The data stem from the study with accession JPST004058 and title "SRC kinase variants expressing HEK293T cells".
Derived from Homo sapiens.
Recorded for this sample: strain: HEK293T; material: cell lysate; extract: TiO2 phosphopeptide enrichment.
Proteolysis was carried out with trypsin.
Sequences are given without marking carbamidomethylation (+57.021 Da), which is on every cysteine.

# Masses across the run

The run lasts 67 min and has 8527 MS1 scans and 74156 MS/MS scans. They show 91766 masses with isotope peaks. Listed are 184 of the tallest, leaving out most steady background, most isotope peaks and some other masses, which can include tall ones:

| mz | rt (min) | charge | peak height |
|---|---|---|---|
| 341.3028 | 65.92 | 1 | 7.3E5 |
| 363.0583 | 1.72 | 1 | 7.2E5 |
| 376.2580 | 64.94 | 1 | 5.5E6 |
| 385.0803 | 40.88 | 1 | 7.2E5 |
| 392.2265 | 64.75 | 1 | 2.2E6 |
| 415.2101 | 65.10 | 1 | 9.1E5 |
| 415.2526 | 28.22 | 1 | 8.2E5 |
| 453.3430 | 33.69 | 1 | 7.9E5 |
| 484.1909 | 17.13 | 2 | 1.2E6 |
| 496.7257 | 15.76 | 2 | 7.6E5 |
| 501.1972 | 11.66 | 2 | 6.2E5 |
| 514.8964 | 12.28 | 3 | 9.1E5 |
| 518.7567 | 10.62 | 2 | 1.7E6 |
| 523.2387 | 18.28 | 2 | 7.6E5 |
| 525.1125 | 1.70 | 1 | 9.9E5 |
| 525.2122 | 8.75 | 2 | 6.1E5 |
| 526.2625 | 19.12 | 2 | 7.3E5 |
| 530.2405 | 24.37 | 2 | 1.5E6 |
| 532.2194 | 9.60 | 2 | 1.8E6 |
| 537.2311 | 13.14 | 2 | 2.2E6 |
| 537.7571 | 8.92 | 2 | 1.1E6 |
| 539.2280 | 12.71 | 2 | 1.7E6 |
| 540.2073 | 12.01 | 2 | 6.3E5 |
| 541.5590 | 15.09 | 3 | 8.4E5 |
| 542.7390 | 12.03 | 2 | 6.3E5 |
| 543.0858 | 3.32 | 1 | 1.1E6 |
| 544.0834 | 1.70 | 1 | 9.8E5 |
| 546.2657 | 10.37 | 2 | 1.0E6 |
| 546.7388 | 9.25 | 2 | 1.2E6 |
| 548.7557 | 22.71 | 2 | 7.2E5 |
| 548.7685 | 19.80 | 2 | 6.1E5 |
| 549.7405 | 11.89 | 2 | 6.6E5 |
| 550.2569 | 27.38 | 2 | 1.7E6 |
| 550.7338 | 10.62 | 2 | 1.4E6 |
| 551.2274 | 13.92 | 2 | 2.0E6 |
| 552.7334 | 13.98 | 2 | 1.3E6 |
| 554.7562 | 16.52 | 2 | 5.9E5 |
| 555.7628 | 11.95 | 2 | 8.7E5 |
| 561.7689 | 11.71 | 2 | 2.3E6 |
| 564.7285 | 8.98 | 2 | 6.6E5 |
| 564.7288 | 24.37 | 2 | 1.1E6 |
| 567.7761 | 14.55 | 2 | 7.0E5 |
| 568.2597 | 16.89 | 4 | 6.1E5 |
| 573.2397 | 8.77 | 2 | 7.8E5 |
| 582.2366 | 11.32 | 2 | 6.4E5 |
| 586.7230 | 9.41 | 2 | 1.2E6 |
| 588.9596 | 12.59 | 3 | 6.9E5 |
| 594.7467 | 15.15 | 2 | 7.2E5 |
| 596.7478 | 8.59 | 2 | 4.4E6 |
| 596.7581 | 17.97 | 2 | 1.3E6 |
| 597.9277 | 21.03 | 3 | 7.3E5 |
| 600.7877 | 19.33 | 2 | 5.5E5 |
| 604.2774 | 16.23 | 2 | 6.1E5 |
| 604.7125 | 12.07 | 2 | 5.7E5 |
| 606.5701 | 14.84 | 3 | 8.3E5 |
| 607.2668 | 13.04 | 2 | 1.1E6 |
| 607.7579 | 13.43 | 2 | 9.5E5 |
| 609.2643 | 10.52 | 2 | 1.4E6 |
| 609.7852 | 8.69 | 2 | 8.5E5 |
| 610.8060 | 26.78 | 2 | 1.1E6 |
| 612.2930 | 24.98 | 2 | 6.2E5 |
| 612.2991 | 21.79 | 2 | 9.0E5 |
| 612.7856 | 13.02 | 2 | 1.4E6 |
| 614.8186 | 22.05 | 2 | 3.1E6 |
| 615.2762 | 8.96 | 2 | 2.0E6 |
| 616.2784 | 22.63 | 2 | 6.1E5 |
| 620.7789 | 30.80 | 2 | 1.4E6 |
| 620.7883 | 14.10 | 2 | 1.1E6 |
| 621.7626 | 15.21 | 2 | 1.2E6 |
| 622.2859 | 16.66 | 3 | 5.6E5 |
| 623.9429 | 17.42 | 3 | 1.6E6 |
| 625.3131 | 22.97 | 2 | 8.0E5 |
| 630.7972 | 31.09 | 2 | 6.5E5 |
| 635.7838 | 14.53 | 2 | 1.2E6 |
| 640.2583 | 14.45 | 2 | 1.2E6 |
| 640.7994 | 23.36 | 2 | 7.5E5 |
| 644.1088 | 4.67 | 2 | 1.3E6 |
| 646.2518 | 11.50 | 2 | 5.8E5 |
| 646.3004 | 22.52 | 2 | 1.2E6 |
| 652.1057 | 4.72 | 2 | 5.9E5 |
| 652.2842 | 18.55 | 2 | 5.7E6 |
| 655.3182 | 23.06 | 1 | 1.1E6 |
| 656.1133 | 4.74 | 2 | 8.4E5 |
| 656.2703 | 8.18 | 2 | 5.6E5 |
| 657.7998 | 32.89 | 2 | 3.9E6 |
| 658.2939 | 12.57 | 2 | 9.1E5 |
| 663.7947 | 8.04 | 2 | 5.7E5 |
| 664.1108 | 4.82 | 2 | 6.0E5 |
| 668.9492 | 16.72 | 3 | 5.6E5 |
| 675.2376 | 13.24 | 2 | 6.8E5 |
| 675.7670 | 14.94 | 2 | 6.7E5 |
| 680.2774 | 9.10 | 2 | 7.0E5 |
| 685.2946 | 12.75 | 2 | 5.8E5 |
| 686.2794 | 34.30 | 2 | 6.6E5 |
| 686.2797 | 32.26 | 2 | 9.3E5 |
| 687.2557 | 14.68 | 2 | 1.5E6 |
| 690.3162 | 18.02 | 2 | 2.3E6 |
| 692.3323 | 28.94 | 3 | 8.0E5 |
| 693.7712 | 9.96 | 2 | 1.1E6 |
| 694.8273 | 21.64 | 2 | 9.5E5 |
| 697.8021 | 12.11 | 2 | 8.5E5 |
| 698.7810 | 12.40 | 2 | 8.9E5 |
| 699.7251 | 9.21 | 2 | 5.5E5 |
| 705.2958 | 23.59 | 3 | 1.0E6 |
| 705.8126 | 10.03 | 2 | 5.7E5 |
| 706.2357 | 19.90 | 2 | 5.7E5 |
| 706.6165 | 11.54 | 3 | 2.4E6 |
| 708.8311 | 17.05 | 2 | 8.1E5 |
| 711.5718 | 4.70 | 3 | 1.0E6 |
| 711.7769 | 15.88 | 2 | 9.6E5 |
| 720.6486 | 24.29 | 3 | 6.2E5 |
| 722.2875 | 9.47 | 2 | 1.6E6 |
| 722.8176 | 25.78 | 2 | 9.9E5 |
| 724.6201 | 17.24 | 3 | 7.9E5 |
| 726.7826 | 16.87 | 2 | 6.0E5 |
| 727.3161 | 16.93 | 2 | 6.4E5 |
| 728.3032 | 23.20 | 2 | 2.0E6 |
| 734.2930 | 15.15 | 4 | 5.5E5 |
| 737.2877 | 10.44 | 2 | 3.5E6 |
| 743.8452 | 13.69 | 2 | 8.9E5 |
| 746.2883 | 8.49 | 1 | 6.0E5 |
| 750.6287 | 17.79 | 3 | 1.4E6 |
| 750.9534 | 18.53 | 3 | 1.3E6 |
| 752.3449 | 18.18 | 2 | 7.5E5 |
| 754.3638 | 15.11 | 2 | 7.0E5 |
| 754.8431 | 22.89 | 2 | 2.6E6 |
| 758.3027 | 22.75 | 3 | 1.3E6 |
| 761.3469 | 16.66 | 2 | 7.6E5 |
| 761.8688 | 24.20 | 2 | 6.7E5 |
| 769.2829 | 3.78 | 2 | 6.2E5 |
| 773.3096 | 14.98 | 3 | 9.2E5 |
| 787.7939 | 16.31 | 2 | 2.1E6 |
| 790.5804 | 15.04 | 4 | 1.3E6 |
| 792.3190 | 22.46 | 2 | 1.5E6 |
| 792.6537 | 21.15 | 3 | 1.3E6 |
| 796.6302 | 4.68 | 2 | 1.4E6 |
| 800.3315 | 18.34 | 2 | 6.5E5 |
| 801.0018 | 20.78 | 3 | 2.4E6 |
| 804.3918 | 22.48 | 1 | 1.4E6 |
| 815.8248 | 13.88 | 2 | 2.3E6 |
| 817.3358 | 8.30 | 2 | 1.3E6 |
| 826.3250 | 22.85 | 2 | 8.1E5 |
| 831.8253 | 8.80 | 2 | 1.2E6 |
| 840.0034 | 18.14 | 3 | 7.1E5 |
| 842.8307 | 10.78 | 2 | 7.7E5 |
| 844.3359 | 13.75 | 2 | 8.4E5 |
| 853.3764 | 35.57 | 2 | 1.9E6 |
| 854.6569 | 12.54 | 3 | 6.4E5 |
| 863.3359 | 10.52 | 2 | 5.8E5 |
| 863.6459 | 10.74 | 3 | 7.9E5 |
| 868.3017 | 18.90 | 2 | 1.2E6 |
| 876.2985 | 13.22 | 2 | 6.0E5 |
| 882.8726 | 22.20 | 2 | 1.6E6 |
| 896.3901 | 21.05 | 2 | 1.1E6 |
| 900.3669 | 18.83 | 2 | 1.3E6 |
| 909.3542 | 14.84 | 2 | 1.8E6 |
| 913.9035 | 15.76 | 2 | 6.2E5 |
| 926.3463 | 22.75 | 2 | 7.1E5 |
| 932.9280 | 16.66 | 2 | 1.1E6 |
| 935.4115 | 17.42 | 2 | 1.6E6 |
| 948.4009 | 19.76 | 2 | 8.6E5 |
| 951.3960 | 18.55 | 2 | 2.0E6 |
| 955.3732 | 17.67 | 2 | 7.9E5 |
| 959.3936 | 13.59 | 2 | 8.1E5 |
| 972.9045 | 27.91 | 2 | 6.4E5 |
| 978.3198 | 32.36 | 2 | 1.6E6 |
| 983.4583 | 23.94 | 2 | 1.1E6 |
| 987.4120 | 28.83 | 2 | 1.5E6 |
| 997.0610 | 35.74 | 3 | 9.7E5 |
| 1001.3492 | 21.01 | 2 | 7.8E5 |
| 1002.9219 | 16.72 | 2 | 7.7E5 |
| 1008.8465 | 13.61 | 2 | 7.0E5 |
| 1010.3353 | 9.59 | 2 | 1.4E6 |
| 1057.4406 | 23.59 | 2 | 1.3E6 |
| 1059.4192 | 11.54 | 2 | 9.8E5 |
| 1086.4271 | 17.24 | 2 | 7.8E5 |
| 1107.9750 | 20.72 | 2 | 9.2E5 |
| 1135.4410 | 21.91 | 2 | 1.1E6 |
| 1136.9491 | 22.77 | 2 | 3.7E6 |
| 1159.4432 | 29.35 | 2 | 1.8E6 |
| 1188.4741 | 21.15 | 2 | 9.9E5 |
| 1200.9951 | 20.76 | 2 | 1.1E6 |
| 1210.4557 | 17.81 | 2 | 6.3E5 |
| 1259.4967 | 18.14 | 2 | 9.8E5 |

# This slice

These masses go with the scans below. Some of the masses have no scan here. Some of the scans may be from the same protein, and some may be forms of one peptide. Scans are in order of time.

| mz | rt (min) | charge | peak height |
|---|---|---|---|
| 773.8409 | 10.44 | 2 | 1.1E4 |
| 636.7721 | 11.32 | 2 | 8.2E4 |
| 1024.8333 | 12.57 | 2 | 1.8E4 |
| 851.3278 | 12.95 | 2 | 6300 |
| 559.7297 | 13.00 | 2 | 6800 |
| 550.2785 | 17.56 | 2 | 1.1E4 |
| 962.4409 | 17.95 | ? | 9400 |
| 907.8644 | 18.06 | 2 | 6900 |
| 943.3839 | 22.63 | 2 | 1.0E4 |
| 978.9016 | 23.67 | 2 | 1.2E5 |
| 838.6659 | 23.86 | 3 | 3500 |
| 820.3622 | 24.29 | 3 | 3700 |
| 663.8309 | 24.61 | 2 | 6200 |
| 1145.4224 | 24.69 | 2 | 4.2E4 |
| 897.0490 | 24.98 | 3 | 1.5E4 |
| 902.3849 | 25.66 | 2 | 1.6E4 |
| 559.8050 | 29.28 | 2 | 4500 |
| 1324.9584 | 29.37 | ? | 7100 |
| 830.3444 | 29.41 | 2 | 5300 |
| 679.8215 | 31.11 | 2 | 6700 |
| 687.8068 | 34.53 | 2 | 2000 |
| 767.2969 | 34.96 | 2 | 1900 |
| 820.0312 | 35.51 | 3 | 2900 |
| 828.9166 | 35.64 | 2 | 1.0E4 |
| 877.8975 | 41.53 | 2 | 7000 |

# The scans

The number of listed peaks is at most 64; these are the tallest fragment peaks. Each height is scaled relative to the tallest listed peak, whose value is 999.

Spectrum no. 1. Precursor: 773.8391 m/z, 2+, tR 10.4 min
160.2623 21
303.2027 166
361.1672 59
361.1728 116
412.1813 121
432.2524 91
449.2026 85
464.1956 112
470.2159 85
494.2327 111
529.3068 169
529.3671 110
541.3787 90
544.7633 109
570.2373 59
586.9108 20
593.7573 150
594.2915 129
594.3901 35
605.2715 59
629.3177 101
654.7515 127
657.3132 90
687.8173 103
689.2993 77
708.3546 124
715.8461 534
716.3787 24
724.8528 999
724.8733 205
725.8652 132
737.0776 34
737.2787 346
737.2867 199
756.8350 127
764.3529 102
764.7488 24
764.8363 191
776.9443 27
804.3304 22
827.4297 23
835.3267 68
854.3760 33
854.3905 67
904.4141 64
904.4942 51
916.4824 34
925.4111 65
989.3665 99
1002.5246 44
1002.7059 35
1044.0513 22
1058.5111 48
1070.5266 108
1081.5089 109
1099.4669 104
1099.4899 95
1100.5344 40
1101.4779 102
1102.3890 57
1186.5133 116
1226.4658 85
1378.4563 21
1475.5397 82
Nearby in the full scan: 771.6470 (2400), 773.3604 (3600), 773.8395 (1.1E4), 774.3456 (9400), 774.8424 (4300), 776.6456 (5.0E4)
Hits: {"SSSVSSSAASS[Phospho]PERK": 0.85, "SSSVSSSAAS[Phospho]SPERK": 0.15}
Protein: PH-interacting protein (PHIP, Q8WWQ0)
Peak annotations, taking the likeliest candidate: 361.1728 b4; 432.2524 y3; 529.3068 y4; 544.7633 y11-H3PO4++; 593.7573 y11++; 724.8528 precursor-H3PO4++; 764.3529 b9; 764.8363 precursor-H2O++; 827.4297 y8-H3PO4; 854.3760 y7; 925.4111 y8; 1099.4669 y10; 1186.5133 y11; 1226.4658 b13-H2O

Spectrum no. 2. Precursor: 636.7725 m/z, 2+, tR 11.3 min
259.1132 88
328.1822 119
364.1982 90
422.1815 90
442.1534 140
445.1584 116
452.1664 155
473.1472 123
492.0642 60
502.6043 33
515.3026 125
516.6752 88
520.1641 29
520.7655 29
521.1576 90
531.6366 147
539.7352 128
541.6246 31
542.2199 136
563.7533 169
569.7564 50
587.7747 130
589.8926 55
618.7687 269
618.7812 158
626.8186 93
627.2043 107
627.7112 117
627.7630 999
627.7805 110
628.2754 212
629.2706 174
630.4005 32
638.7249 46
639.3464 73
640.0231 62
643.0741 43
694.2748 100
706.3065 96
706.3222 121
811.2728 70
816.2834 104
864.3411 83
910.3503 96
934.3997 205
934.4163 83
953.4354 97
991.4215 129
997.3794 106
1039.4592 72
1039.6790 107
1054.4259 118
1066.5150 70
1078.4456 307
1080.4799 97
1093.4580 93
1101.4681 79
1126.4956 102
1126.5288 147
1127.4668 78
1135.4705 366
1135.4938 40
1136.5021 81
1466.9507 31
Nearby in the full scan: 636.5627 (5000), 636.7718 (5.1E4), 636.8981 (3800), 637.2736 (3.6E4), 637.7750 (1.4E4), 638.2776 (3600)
Hits: {"HGSGTQY[Phospho]VSTR": 0.99}
Protein: Protein ARK2N (ARK2N, Q96B23)
Peak annotations: 422.1815 b5-H2O; 539.7352 y9++; 587.7747 precursor-H3PO4++; 627.7630 precursor-H2O++; 811.2728 b7; 910.3503 b8; 934.3997 y7; 991.4215 y8; 997.3794 b9; 1078.4456 y9; 1135.4705 y10

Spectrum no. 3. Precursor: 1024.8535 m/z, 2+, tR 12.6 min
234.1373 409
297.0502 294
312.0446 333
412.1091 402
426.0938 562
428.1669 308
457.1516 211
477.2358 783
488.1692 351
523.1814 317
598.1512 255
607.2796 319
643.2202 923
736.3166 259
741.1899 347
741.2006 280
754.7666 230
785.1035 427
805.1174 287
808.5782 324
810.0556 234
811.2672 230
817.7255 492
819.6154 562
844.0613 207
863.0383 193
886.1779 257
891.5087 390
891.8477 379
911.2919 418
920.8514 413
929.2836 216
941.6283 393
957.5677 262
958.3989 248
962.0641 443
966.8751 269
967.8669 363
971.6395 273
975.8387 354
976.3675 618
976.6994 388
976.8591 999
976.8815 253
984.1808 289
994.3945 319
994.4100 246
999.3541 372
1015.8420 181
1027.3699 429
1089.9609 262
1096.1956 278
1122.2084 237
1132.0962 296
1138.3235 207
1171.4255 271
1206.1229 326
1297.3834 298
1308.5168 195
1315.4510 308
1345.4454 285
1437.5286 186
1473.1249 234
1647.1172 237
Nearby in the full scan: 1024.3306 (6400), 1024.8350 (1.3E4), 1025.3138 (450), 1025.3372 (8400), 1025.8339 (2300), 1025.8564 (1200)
Hits: {"S[Phospho]EEEGEGEEEEEEGGESK": 0.80, "another sequence or form": 0.20}
Protein: ATP-binding cassette sub-family F member 1 (ABCF1, Q8NE71), if the peptide is right
Peak annotations: 297.0502 b2; 426.0938 b3; 477.2358 y5; 643.2202 b6-H3PO4; 741.2006 b6; 1308.5168 y12

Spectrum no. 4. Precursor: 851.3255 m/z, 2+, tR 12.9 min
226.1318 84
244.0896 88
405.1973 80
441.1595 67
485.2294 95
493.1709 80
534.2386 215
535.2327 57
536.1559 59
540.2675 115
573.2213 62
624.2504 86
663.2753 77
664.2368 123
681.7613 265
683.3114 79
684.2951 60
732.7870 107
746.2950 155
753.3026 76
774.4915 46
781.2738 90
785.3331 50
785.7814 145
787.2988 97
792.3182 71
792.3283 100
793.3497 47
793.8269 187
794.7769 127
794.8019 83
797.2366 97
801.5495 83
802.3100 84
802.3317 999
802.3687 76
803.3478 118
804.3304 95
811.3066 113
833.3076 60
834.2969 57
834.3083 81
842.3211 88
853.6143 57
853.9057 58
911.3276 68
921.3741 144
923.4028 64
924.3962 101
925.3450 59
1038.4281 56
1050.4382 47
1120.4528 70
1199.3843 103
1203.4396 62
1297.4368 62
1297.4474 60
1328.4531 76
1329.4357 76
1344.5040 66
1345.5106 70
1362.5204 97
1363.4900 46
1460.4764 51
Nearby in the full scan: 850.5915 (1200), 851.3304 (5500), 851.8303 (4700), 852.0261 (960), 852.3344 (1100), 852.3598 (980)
Hits: {"IQDQS[Phospho]EEEEEEEK": 0.99}
Protein: ATP-binding cassette sub-family F member 1 (ABCF1, Q8NE71)
Peak annotations: 244.0896 int(QD); 405.1973 y3; 485.2294 b4; 534.2386 y4; 624.2504 y10-H3PO4++; 663.2753 y5; 664.2368 y10-H2O++; 681.7613 y11-H3PO4++; 683.3114 b6-H3PO4; 781.2738 b6; 785.7814 y12-H2O++; 792.3283 y6; 794.7769 y12++; 802.3317 precursor-H3PO4++; 842.3211 precursor-H2O++; 921.3741 y7; 1199.3843 y9-H2O; 1297.4474 b10; 1328.4531 y10-NH3; 1362.5204 y11-H3PO4; 1460.4764 y11

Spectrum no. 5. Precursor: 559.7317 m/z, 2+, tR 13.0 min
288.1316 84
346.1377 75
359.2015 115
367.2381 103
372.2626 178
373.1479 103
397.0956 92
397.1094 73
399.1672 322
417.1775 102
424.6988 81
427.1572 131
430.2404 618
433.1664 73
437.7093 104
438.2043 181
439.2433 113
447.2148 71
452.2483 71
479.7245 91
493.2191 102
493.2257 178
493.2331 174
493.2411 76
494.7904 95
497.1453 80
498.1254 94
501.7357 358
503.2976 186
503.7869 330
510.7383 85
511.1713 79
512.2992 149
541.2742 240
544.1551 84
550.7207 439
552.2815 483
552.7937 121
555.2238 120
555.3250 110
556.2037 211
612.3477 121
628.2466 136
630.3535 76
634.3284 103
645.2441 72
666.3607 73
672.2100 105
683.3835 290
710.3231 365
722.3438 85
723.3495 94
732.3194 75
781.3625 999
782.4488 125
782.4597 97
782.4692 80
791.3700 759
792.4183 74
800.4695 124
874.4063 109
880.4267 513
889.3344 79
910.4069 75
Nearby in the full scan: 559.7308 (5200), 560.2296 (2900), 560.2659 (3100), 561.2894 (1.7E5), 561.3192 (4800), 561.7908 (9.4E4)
Hits: {"QTS[Phospho]YEASPR": 0.95}
Protein: E3 ubiquitin-protein ligase RNF169 (RNF169, Q8NCN4)
Peak annotations: 359.2015 y3; 397.1094 b3; 430.2404 y4; 510.7383 precursor-H3PO4++; 541.2742 y5-H2O; 550.7207 precursor-H2O++; 722.3438 y6; 791.3700 y7-H3PO4; 889.3344 y7

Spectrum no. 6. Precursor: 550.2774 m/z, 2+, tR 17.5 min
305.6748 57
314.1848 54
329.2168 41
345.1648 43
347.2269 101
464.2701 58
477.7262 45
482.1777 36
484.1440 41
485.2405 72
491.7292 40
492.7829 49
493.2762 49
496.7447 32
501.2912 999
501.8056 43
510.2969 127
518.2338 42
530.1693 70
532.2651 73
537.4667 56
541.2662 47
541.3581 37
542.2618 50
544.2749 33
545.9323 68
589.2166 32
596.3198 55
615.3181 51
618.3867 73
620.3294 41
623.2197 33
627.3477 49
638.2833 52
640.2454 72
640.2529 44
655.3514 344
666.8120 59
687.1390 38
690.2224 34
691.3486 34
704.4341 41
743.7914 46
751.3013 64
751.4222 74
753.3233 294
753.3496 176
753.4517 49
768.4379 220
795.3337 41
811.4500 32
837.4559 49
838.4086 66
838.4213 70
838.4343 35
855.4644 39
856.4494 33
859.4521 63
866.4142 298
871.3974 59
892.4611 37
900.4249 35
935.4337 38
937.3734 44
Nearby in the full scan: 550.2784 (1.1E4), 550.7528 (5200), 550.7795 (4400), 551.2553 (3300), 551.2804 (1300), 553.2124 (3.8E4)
Hits: {"RGTS[Phospho]TGIISK": 0.70, "RGT[Phospho]STGIISK": 0.25}
Protein: Serine/threonine-protein kinase MARK1 (MARK1, Q9P0L2)
Peak annotations, taking the likeliest candidate: 329.2168 y3-H2O; 347.2269 y3; 482.1777 b4; 485.2405 b5-H3PO4; 501.2912 precursor-H3PO4++; 541.2662 precursor-H2O++; 542.2618 b6-H3PO4; 618.3867 y6; 623.2197 b6-NH3; 640.2454 b6; 655.3514 b7-H3PO4; 753.3233 b7; 768.4379 b8-H3PO4; 838.4213 a8; 855.4644 b9-H3PO4; 866.4142 b8; 935.4337 b9-H2O

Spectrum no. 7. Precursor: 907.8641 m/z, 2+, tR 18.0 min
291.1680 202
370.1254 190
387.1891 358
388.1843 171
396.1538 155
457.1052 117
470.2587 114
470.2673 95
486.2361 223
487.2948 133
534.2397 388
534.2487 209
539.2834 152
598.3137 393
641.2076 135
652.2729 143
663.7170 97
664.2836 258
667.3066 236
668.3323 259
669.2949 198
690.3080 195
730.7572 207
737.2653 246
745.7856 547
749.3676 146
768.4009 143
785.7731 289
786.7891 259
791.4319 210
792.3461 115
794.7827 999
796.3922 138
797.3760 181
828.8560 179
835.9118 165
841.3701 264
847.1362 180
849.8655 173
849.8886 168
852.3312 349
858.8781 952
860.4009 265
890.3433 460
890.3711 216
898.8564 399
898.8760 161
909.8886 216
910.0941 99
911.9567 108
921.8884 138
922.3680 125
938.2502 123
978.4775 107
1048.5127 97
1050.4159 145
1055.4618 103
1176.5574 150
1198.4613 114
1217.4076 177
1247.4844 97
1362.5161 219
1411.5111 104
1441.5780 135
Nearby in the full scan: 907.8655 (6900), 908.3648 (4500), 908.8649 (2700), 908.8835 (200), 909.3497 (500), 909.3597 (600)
Compared with scan 4, the neutral mass is about 113.08 Da heavier. Recurring here: scan 4's y4 and y12++. Moved by the same mass: that scan's b4 to 598.3137 (b5 here).
Hits: {"LIQDQS[Phospho]EEEEEEEK": 0.99}
Protein: ATP-binding cassette sub-family F member 1 (ABCF1, Q8NE71)
Peak annotations: 387.1891 y3-H2O; 470.2587 b4; 534.2397 y4; 598.3137 b5; 730.7572 y11++; 745.7856 y12-H3PO4++; 785.7731 y12-H2O++; 794.7827 y12++; 796.3922 b7-H3PO4; 858.8781 precursor-H3PO4++; 898.8564 precursor-H2O++; 1050.4159 y8; 1217.4076 y9; 1247.4844 y10-H3PO4; 1362.5161 y11-H3PO4; 1441.5780 b12-H3PO4

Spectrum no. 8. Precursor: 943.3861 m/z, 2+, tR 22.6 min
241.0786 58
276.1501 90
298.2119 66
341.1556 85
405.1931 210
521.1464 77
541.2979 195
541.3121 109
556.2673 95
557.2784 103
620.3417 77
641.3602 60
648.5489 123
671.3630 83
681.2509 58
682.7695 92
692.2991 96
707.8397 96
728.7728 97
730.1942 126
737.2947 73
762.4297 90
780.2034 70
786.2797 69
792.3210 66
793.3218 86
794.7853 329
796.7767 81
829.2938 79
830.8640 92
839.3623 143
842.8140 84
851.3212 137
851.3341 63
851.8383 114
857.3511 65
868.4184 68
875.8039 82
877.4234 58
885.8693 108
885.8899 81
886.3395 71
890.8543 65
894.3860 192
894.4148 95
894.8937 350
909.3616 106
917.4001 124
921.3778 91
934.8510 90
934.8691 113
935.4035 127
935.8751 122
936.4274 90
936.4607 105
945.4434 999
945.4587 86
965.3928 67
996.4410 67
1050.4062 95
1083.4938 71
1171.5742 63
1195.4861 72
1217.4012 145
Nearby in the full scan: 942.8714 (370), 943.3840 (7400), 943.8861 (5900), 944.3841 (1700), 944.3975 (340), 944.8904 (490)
Against scan 7, the neutral mass is about 71.04 Da heavier. Recurring here: that scan's y8, y9 and y12++. Moved by the same mass: that scan's b4 to 541.2979 (b5 here).
Hits: {"ALIQDQS[Phospho]EEEEEEEK": 0.99}
Protein: ATP-binding cassette sub-family F member 1 (ABCF1, Q8NE71)
Peak annotations: 276.1501 y2; 298.2119 b3; 405.1931 y3; 541.2979 b5; 786.2797 y12-NH3++; 792.3210 y6; 794.7853 y12++; 842.8140 y13-NH3++; 851.3212 y13++; 894.3860 precursor-H3PO4++; 894.8937 precursor-H3PO4++ isotope; 921.3778 y7; 934.8691 precursor-NH3++; 965.3928 b8; 1050.4062 y8; 1217.4012 y9

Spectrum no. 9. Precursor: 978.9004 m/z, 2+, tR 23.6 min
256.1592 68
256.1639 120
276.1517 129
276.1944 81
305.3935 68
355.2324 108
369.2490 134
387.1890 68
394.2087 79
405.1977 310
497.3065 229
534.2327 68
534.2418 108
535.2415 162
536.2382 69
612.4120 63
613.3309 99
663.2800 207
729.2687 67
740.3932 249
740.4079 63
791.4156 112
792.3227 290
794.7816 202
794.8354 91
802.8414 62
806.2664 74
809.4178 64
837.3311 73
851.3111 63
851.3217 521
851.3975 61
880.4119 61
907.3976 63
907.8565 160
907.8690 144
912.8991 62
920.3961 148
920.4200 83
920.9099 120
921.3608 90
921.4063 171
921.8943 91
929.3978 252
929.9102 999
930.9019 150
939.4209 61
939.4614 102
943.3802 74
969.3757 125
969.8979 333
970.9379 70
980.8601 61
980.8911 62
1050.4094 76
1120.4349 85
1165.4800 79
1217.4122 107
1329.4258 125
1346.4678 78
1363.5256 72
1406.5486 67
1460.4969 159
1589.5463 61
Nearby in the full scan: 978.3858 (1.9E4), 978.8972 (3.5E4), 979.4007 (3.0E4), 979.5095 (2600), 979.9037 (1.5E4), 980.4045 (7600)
Relative to scan 8, the neutral mass is about 71.03 Da heavier. The peaks in common include that scan's y2, y3, y6, y7, y8, y9, y12++ and y13++. Moved by the same mass: scan 8's b3 to 369.2490 (b4 here).
Hits: {"AALIQDQS[Phospho]EEEEEEEK": 0.99}
Protein: ATP-binding cassette sub-family F member 1 (ABCF1, Q8NE71)
Peak annotations: 256.1639 b3; 276.1517 y2; 355.2324 int(LIQ); 369.2490 b4; 387.1890 y3-H2O; 405.1977 y3; 497.3065 b5; 534.2418 y4; 663.2800 y5; 740.3932 b7; 792.3227 y6; 794.7816 y12++; 809.4178 b8-H3PO4; 851.3217 y13++; 907.3976 b8; 907.8690 y14++; 921.3608 y7; 929.9102 precursor-H3PO4++; 943.3802 y15++; 969.8979 precursor-H2O++; 1050.4094 y8; 1165.4800 b10; 1217.4122 y9; 1406.5486 b12-NH3; 1460.4969 y11

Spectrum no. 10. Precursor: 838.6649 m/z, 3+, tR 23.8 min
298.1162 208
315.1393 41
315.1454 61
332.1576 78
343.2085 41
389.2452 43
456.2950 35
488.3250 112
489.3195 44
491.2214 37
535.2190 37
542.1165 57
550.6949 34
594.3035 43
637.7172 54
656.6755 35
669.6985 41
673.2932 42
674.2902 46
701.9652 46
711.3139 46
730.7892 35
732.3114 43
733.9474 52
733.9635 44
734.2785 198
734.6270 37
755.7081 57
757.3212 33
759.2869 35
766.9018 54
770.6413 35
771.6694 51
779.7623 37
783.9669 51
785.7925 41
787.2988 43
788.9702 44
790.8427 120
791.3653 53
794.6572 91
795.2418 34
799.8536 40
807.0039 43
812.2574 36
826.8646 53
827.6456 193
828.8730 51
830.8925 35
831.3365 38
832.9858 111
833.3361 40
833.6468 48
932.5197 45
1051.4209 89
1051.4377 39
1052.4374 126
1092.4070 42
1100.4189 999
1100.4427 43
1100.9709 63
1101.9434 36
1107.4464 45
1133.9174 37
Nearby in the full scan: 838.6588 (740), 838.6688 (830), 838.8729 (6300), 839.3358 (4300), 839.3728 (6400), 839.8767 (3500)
Hits: {"WQPDT[Phospho]EEEY[Phospho]EDSSGNVVNKK": 0.30, "WQPDTEEEY[Phospho]EDSS[Phospho]GNVVNKK": 0.15, "WQPDTEEEY[Phospho]EDS[Phospho]SGNVVNKK": 0.10, "another sequence or form": 0.45}
Protein: Splicing factor 3A subunit 3 (SF3A3, Q12874), if the peptide is right
Peak annotations, taking the likeliest candidate: 298.1162 b2-NH3; 315.1454 b2; 389.2452 y3; 488.3250 y4; 733.9474 y18+++; 832.9858 precursor-NH3+++; 932.5197 y9; 1051.4377 y18-H3PO4++; 1100.4189 y18++

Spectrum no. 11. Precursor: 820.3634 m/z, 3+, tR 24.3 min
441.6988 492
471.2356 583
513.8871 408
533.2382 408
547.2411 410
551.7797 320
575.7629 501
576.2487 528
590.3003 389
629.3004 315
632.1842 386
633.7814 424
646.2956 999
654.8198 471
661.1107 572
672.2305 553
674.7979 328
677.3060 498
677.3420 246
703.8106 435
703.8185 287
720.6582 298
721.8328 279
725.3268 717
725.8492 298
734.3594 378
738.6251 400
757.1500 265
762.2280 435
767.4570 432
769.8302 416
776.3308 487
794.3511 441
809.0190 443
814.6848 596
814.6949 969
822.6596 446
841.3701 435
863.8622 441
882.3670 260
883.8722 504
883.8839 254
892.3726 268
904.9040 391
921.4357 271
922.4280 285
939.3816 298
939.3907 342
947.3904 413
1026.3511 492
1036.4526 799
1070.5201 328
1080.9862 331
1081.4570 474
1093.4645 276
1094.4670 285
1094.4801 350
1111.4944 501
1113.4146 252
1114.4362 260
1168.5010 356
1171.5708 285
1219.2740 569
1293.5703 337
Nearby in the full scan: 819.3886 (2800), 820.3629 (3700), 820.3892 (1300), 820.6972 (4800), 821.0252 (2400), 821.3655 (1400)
Hits: {"RASGLS[Phospho]TEGATGPSADTSGSELDGR": 0.50, "RAS[Phospho]GLSTEGATGPSADTSGSELDGR": 0.30, "RASGLST[Phospho]EGATGPSADTSGSELDGR": 0.10}
Protein: Neuroepithelial cell-transforming gene 1 protein (NET1, Q7Z628)
Peak annotations, taking the likeliest candidate: 547.2411 b11-H2O++; 576.2487 b12-NH3++; 646.2956 y13++; 674.7979 y14++; 703.8106 b15-NH3++; 725.3268 y15++; 769.8302 b16++; 814.6848 precursor-NH3+++; 863.8622 b18++; 882.3670 b8; 883.8722 b19-NH3++; 892.3726 b19++; 921.4357 y9; 939.3907 b9; 1036.4526 y10; 1070.5201 b12-H3PO4; 1093.4645 b11-H2O; 1094.4670 b11-NH3; 1111.4944 b11; 1168.5010 b12

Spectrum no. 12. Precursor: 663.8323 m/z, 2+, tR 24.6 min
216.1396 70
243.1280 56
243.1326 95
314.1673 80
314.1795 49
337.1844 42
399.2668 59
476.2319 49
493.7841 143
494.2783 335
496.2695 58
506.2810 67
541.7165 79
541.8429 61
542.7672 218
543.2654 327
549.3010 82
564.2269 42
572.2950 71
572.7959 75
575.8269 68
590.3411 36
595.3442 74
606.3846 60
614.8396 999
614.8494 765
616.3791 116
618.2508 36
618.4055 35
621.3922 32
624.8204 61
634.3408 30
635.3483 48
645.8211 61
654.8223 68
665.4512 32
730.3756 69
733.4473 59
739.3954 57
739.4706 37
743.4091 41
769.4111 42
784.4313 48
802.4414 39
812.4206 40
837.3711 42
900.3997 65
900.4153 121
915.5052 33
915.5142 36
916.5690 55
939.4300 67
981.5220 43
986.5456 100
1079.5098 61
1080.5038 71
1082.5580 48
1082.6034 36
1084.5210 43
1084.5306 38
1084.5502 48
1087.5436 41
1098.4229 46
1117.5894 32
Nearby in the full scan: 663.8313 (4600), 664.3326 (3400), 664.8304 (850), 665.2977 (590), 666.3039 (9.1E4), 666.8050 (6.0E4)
Hits: {"LEALS[Phospho]VKEETK": 0.99}
Protein: Ran-specific GTPase-activating protein (RANBP1, P43487)
Peak annotations: 243.1326 b2; 314.1673 b3; 493.7841 y9-H3PO4++; 496.2695 b5-H3PO4; 542.7672 y9++; 595.3442 b6-H3PO4; 614.8396 precursor-H3PO4++; 634.3408 y5; 654.8223 precursor-H2O++; 802.4414 y7-H3PO4; 900.3997 y7; 915.5142 y8-H3PO4; 981.5220 b9-H3PO4; 986.5456 y9-H3PO4; 1079.5098 b9; 1080.5038 b9 isotope; 1082.5580 b10-H3PO4; 1084.5306 y9

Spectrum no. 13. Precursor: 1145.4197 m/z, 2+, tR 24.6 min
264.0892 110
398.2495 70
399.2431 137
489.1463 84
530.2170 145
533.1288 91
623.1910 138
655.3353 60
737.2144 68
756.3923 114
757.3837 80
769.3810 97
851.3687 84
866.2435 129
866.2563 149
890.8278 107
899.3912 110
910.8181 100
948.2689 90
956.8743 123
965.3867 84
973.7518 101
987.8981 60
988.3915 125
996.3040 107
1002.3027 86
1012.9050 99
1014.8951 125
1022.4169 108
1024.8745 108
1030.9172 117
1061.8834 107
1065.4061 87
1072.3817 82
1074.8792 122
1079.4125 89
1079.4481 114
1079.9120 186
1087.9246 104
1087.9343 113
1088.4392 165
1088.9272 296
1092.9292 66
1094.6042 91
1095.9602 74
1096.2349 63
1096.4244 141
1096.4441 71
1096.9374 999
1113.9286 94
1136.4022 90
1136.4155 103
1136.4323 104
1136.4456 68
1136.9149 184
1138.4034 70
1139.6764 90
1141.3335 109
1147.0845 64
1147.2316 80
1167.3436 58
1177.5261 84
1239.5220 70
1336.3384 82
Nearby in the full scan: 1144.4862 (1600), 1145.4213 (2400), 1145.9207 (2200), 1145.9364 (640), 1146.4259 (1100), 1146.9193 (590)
Hits: {"QIRPCTS[Phospho]LSDGEEDEDDED": 0.45, "QIRPCTSLS[Phospho]DGEEDEDDED": 0.35, "another sequence or form": 0.20}
Protein: Ubiquitin thioesterase ZRANB1 (ZRANB1, Q9UGI0), if the peptide is right
Peak annotations, taking the likeliest candidate: 398.2495 b3; 655.3353 b5; 737.2144 y6; 756.3923 b6; 866.2563 y7; 890.8278 b15-NH3++; 956.8743 b16++; 965.3867 b17-H3PO4++; 1072.3817 y18-H2O++; 1096.4244 precursor-H3PO4++; 1136.4155 precursor-H2O++; 1136.9149 precursor-NH3++; 1167.3436 y10

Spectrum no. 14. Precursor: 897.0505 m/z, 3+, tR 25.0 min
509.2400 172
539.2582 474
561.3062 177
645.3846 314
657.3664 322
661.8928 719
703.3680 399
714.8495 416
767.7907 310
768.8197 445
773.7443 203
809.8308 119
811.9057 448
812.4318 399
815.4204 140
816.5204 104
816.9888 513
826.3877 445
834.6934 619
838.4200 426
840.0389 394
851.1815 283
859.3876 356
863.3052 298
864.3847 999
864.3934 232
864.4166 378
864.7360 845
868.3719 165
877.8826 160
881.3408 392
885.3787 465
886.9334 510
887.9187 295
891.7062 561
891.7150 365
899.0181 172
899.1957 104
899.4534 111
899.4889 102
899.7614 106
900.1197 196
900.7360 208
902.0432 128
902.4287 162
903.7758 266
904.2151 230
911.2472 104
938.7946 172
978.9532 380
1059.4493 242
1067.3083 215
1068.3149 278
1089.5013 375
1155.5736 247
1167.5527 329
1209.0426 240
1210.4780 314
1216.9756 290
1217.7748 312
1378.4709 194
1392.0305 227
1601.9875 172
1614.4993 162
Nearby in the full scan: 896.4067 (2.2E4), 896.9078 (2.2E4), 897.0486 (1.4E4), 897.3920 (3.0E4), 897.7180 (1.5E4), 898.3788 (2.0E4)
Hits: {"TRS[Phospho]WDSSS[Phospho]PVDRPEPEAASPTTR": 0.25, "TRSWDS[Phospho]SS[Phospho]PVDRPEPEAASPTTR": 0.20, "T[Phospho]RSWDSSS[Phospho]PVDRPEPEAASPTTR": 0.10, "TRS[Phospho]WDS[Phospho]SSPVDRPEPEAASPTTR": 0.10, "another sequence or form": 0.35}
Protein: Zinc finger C3HC-type protein 1 (ZC3HC1, Q86WB0), if the peptide is right
Peak annotations, taking the likeliest candidate: 561.3062 y5; 703.3680 y7; 767.7907 b12++; 811.9057 y15++; 864.3847 precursor-H3PO4+++; 1059.4493 b19-H3PO4++; 1067.3083 b8; 1068.3149 b8 isotope; 1155.5736 y11; 1209.0426 b22-H3PO4++; 1378.4709 b11

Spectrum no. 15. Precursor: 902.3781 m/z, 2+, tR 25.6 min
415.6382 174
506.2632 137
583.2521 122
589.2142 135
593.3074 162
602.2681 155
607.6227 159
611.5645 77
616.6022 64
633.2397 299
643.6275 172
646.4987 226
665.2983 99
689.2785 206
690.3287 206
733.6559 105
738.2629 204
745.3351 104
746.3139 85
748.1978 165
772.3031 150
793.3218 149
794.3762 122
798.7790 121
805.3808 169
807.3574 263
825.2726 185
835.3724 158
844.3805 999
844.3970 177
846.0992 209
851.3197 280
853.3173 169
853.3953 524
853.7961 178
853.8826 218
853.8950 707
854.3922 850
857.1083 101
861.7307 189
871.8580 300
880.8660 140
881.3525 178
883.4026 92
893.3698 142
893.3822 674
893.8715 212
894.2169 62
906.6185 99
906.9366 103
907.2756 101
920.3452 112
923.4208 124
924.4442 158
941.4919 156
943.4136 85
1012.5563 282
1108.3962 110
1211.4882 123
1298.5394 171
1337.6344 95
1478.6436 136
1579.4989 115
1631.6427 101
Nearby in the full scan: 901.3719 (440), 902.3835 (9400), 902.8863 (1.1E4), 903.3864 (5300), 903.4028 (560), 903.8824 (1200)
Hits: {"THSTSS[Phospho]SLGSGESPFSR": 0.25, "THSTSSS[Phospho]LGSGESPFSR": 0.15, "T[Phospho]HSTSSSLGSGESPFSR": 0.15, "THS[Phospho]TSSSLGSGESPFSR": 0.15, "another sequence or form": 0.30}
Protein: Protein NDRG3 (NDRG3, Q9UGV2), if the peptide is right
Peak annotations, taking the likeliest candidate: 506.2632 y4; 583.2521 b6-H3PO4; 593.3074 y5; 689.2785 y13++; 853.3953 precursor-H3PO4++; 853.8950 precursor-H3PO4++ isotope; 854.3922 precursor-H3PO4++ 2nd isotope; 881.3525 b8; 893.3698 precursor-H2O++; 893.8715 precursor-NH3++; 920.3452 b9-H2O; 923.4208 y9; 1478.6436 y14

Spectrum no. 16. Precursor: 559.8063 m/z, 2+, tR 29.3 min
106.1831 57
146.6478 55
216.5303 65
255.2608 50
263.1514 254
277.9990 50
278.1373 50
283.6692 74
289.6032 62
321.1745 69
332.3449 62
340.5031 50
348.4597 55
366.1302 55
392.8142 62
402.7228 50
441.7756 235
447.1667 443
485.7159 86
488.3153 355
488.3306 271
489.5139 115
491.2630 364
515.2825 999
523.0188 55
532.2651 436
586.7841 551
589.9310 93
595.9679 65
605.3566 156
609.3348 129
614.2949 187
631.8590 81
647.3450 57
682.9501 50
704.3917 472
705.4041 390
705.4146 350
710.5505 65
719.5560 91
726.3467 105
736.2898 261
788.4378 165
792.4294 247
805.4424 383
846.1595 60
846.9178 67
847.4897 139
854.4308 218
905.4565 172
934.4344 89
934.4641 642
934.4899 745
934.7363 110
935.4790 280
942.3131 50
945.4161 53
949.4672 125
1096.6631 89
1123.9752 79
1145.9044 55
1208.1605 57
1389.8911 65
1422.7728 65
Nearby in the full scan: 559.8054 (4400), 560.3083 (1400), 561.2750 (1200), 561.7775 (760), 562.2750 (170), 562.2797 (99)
Hits: {"AIETTDIISR": 0.90}
Protein: Serine/threonine-protein phosphatase PGAM5, mitochondrial (PGAM5, Q96HS1)
Peak annotations: 488.3153 y4; 515.2825 y9-H2O++; 704.3917 y6; 805.4424 y7; 934.4899 y8

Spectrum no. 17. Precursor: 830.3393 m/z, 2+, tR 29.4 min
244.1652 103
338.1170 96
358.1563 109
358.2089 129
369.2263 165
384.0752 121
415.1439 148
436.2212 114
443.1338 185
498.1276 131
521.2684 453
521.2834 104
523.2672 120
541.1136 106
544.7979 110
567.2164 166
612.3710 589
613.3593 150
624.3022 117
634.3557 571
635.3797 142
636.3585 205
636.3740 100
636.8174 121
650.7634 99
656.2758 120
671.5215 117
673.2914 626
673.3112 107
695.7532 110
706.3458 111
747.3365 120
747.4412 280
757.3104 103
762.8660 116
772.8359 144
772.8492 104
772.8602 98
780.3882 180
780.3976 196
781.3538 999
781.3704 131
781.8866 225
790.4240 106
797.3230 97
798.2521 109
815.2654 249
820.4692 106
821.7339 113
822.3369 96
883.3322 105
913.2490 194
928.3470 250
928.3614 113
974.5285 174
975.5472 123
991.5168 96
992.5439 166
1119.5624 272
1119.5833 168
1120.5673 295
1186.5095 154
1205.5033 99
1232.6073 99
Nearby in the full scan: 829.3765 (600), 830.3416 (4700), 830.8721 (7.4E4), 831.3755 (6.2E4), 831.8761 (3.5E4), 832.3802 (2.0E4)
Hits: {"S[Phospho]EDEENEIIYNPK": 0.99}
Protein: Splicing factor 3A subunit 3 (SF3A3, Q12874)
Peak annotations: 244.1652 y2; 358.2089 y3; 384.0752 a3; 443.1338 b4-H3PO4; 521.2684 y4; 541.1136 b4; 634.3557 y5; 673.3112 y11-H2O++; 747.4412 y6; 781.3538 precursor-H3PO4++; 815.2654 b7-H3PO4; 913.2490 b7; 928.3470 b8-H3PO4; 1119.5624 y9; 1120.5673 y9 isotope

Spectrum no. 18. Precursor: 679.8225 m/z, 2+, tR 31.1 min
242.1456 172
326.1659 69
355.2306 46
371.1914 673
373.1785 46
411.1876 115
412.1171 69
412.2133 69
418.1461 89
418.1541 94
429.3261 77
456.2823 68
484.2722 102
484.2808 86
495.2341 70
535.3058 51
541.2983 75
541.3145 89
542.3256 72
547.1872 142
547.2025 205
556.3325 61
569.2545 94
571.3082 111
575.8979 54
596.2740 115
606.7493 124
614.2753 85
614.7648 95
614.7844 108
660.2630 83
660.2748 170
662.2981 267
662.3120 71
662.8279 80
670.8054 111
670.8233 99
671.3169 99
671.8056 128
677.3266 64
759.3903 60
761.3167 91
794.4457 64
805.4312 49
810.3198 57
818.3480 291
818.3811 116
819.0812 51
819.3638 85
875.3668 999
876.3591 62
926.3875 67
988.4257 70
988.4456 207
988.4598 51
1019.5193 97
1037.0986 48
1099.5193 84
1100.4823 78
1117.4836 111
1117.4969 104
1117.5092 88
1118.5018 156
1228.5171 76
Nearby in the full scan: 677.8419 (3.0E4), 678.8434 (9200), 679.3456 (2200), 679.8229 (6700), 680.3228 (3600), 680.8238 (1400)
Hits: {"LQELGGTLEY[Phospho]R": 0.99}
Protein: Thiamine-triphosphatase (THTPA, Q9BU02)
Peak annotations: 242.1456 b2; 371.1914 b3; 418.1461 y2; 456.2823 a4; 484.2808 b4; 541.2983 b5; 547.1872 y3; 614.2753 y10-H2O++; 614.7648 y10-NH3++; 660.2748 y4; 670.8233 precursor-H2O++; 671.3169 precursor-NH3++; 761.3167 y5; 794.4457 b8-H2O; 818.3480 y6; 875.3668 y7; 988.4456 y8; 1100.4823 y9-NH3; 1117.4969 y9; 1228.5171 y10-NH3

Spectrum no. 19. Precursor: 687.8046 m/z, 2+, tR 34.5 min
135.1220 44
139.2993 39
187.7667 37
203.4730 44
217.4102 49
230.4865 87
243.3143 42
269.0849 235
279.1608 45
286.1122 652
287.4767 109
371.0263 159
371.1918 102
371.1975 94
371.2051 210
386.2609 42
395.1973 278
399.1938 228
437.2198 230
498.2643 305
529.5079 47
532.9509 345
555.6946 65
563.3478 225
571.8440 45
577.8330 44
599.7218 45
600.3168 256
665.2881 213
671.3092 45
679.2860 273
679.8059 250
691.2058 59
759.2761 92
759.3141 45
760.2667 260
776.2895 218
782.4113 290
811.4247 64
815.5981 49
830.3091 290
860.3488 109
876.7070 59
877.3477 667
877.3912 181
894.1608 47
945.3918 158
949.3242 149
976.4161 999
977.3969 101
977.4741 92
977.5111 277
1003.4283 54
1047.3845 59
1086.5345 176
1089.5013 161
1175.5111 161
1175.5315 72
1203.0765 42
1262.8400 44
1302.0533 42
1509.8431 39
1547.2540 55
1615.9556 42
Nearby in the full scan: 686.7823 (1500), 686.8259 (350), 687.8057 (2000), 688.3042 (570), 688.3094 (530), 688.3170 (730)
Hits: {"GNNIVTY[Phospho]EWAK": 0.90}
Protein: Helicase ARIP4 (RAD54L2, Q9Y4B4)
Peak annotations: 269.0849 b3-NH3; 286.1122 b3; 399.1938 b4; 498.2643 b5; 679.2860 precursor-NH3++; 759.2761 y5-NH3; 776.2895 y5; 877.3477 y6; 976.4161 y7; 1089.5013 y8

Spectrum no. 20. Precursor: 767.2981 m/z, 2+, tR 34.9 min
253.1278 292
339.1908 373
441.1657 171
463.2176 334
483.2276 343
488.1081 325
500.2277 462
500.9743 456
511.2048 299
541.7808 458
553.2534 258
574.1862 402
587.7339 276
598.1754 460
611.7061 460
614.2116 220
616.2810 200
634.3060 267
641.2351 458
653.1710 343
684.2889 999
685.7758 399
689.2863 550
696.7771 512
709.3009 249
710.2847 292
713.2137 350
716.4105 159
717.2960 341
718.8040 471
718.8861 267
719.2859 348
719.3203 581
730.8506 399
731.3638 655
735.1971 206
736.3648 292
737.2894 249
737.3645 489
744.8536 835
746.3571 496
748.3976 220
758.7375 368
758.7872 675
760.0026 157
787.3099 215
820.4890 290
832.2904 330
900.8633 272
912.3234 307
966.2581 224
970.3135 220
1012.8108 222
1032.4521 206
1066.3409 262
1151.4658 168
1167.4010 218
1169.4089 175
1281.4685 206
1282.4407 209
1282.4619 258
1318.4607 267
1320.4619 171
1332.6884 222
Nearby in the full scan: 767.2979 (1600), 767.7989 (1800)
Hits: {"SKDY[Phospho]EFMWNPH": 0.98}
Protein: Creatine kinase B-type (CKB, P12277)
Peak annotations: 253.1278 y2; 553.2534 y4; 574.1862 b4; 641.2351 b9++; 684.2889 y5; 758.7872 precursor-NH3++; 832.2904 b6-H2O; 1167.4010 b8; 1281.4685 b9; 1282.4619 b9 isotope; 1318.4607 y9

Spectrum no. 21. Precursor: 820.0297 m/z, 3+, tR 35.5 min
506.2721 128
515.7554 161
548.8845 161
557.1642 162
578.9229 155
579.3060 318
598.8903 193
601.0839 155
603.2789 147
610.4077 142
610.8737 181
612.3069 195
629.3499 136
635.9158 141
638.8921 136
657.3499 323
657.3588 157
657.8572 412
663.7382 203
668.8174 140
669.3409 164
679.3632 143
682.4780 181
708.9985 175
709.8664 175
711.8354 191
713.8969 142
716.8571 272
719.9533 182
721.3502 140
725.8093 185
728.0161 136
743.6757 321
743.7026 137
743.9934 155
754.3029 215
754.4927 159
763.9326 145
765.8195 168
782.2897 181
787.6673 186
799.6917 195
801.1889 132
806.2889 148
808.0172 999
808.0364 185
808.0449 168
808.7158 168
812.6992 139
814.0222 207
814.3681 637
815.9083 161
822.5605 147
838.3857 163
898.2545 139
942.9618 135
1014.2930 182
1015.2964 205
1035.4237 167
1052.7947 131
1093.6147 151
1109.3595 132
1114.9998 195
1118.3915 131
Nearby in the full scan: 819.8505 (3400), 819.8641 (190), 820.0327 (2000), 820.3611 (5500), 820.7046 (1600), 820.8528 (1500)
Hits: {"ETTY[Phospho]Y[Phospho]DVLGVKPNATQEELK": 0.50, "another sequence or form": 0.50}
Protein: DnaJ homolog subfamily A member 1 (DNAJA1, P31689), if the peptide is right
Peak annotations: 557.1642 b4-H2O; 579.3060 y10++; 657.3588 y12++; 713.8969 y13++; 814.0222 precursor-H2O+++; 814.3681 precursor-NH3+++; 1014.2930 b7-H2O; 1015.2964 b7-H2O isotope; 1035.4237 b17++

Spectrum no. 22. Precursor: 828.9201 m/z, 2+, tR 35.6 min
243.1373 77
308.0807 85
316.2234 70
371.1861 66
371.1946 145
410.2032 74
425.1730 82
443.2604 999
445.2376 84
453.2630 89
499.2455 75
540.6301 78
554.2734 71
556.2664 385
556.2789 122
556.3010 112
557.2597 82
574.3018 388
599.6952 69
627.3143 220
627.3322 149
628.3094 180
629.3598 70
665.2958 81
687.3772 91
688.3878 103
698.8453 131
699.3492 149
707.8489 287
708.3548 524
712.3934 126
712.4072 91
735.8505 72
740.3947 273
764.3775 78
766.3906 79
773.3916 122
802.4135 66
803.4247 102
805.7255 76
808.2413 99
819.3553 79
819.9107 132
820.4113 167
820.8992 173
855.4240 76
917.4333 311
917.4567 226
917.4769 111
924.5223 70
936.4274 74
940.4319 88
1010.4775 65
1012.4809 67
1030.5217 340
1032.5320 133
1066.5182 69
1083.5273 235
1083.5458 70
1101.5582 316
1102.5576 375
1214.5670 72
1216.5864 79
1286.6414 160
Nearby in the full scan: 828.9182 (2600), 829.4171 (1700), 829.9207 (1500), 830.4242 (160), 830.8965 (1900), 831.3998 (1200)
Hits: {"LEQGQAIDDLMPAQK": 0.99}
Protein: Creatine kinase B-type (CKB, P12277)
Peak annotations: 243.1373 b2; 371.1946 b3; 410.2032 b4-H2O; 443.2604 y4; 556.2664 b5; 574.3018 y5; 627.3143 b6; 687.3772 y6; 698.8453 y13-H2O++; 699.3492 y13-NH3++; 707.8489 y13++; 712.3934 a7; 740.3947 b7; 802.4135 y7; 819.9107 precursor-H2O++; 820.4113 precursor-NH3++; 855.4240 b8; 917.4333 y8; 1030.5217 y9; 1066.5182 b10-NH3; 1083.5273 b10; 1083.5458 y10-H2O; 1101.5582 y10; 1102.5576 y10 isotope; 1214.5670 b11; 1286.6414 y12

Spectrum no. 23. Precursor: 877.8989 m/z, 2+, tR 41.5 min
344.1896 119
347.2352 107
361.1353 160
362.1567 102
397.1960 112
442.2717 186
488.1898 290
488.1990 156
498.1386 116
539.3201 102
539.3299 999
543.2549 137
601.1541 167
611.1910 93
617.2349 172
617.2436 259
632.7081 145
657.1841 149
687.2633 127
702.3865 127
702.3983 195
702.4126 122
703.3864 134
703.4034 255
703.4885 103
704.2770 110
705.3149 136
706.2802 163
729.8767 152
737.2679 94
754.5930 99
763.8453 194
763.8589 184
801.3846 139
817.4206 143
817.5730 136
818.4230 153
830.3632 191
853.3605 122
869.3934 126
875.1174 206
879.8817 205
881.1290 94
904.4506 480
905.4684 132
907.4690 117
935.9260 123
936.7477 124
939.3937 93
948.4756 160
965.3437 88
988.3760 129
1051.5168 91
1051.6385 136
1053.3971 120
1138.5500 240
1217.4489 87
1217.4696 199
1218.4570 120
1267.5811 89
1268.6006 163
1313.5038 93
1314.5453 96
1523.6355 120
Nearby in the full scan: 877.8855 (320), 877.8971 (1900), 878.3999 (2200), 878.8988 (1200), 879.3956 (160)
Hits: not identified

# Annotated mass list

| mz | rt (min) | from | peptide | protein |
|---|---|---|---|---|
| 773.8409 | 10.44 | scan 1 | SSSVSSSAASS[Phospho]PERK (site uncertain) | PHIP |
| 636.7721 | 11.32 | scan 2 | HGSGTQY[Phospho]VSTR | ARK2N |
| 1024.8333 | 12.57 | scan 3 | S[Phospho]EEEGEGEEEEEEGGESK (uncertain) | ABCF1, if the peptide is right |
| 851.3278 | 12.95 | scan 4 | IQDQS[Phospho]EEEEEEEK | ABCF1 |
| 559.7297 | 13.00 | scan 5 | QTS[Phospho]YEASPR | RNF169 |
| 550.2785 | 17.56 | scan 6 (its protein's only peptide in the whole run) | RGTS[Phospho]TGIISK (site uncertain) | MARK1 (rests on one peptide) |
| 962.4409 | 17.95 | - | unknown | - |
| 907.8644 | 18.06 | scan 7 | LIQDQS[Phospho]EEEEEEEK | ABCF1 |
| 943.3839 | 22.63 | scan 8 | ALIQDQS[Phospho]EEEEEEEK | ABCF1 |
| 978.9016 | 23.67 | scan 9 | AALIQDQS[Phospho]EEEEEEEK | ABCF1 |
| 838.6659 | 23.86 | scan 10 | WQPDT[Phospho]EEEY[Phospho]EDSSGNVVNKK (only a guess) | SF3A3, if the peptide is right |
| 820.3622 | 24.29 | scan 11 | RASGLS[Phospho]TEGATGPSADTSGSELDGR (site uncertain) | NET1 |
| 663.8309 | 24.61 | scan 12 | LEALS[Phospho]VKEETK | RANBP1 |
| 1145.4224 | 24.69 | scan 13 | QIRPCTS[Phospho]LSDGEEDEDDED (only a guess) | ZRANB1, if the peptide is right |
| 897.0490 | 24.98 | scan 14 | TRS[Phospho]WDSSS[Phospho]PVDRPEPEAASPTTR (only a guess) | ZC3HC1, if the peptide is right |
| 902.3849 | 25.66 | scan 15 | THSTSS[Phospho]SLGSGESPFSR (only a guess) | NDRG3, if the peptide is right |
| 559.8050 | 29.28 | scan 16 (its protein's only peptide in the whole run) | AIETTDIISR | PGAM5 (rests on one peptide) |
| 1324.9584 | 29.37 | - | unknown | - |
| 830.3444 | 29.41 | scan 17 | S[Phospho]EDEENEIIYNPK | SF3A3 |
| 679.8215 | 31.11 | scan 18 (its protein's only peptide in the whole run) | LQELGGTLEY[Phospho]R | THTPA (rests on one peptide) |
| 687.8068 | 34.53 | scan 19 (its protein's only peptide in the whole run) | GNNIVTY[Phospho]EWAK | RAD54L2 (rests on one peptide) |
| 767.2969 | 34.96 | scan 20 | SKDY[Phospho]EFMWNPH | CKB |
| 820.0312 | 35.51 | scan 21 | ETTY[Phospho]Y[Phospho]DVLGVKPNATQEELK (uncertain) | DNAJA1, if the peptide is right |
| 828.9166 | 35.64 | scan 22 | LEQGQAIDDLMPAQK | CKB |
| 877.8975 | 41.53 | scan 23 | unknown | - |

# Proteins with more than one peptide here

- Scans 4, 7, 8 and 9: 4 peptides of ATP-binding cassette sub-family F member 1 (ABCF1, Q8NE71). These scans cover residues 133-148 of its 845 residues. Scan 3 may belong here too.
- Scans 20 and 22: 2 peptides of Creatine kinase B-type (CKB, P12277). These scans cover residues 266-276 and 367-381 of its 381 residues.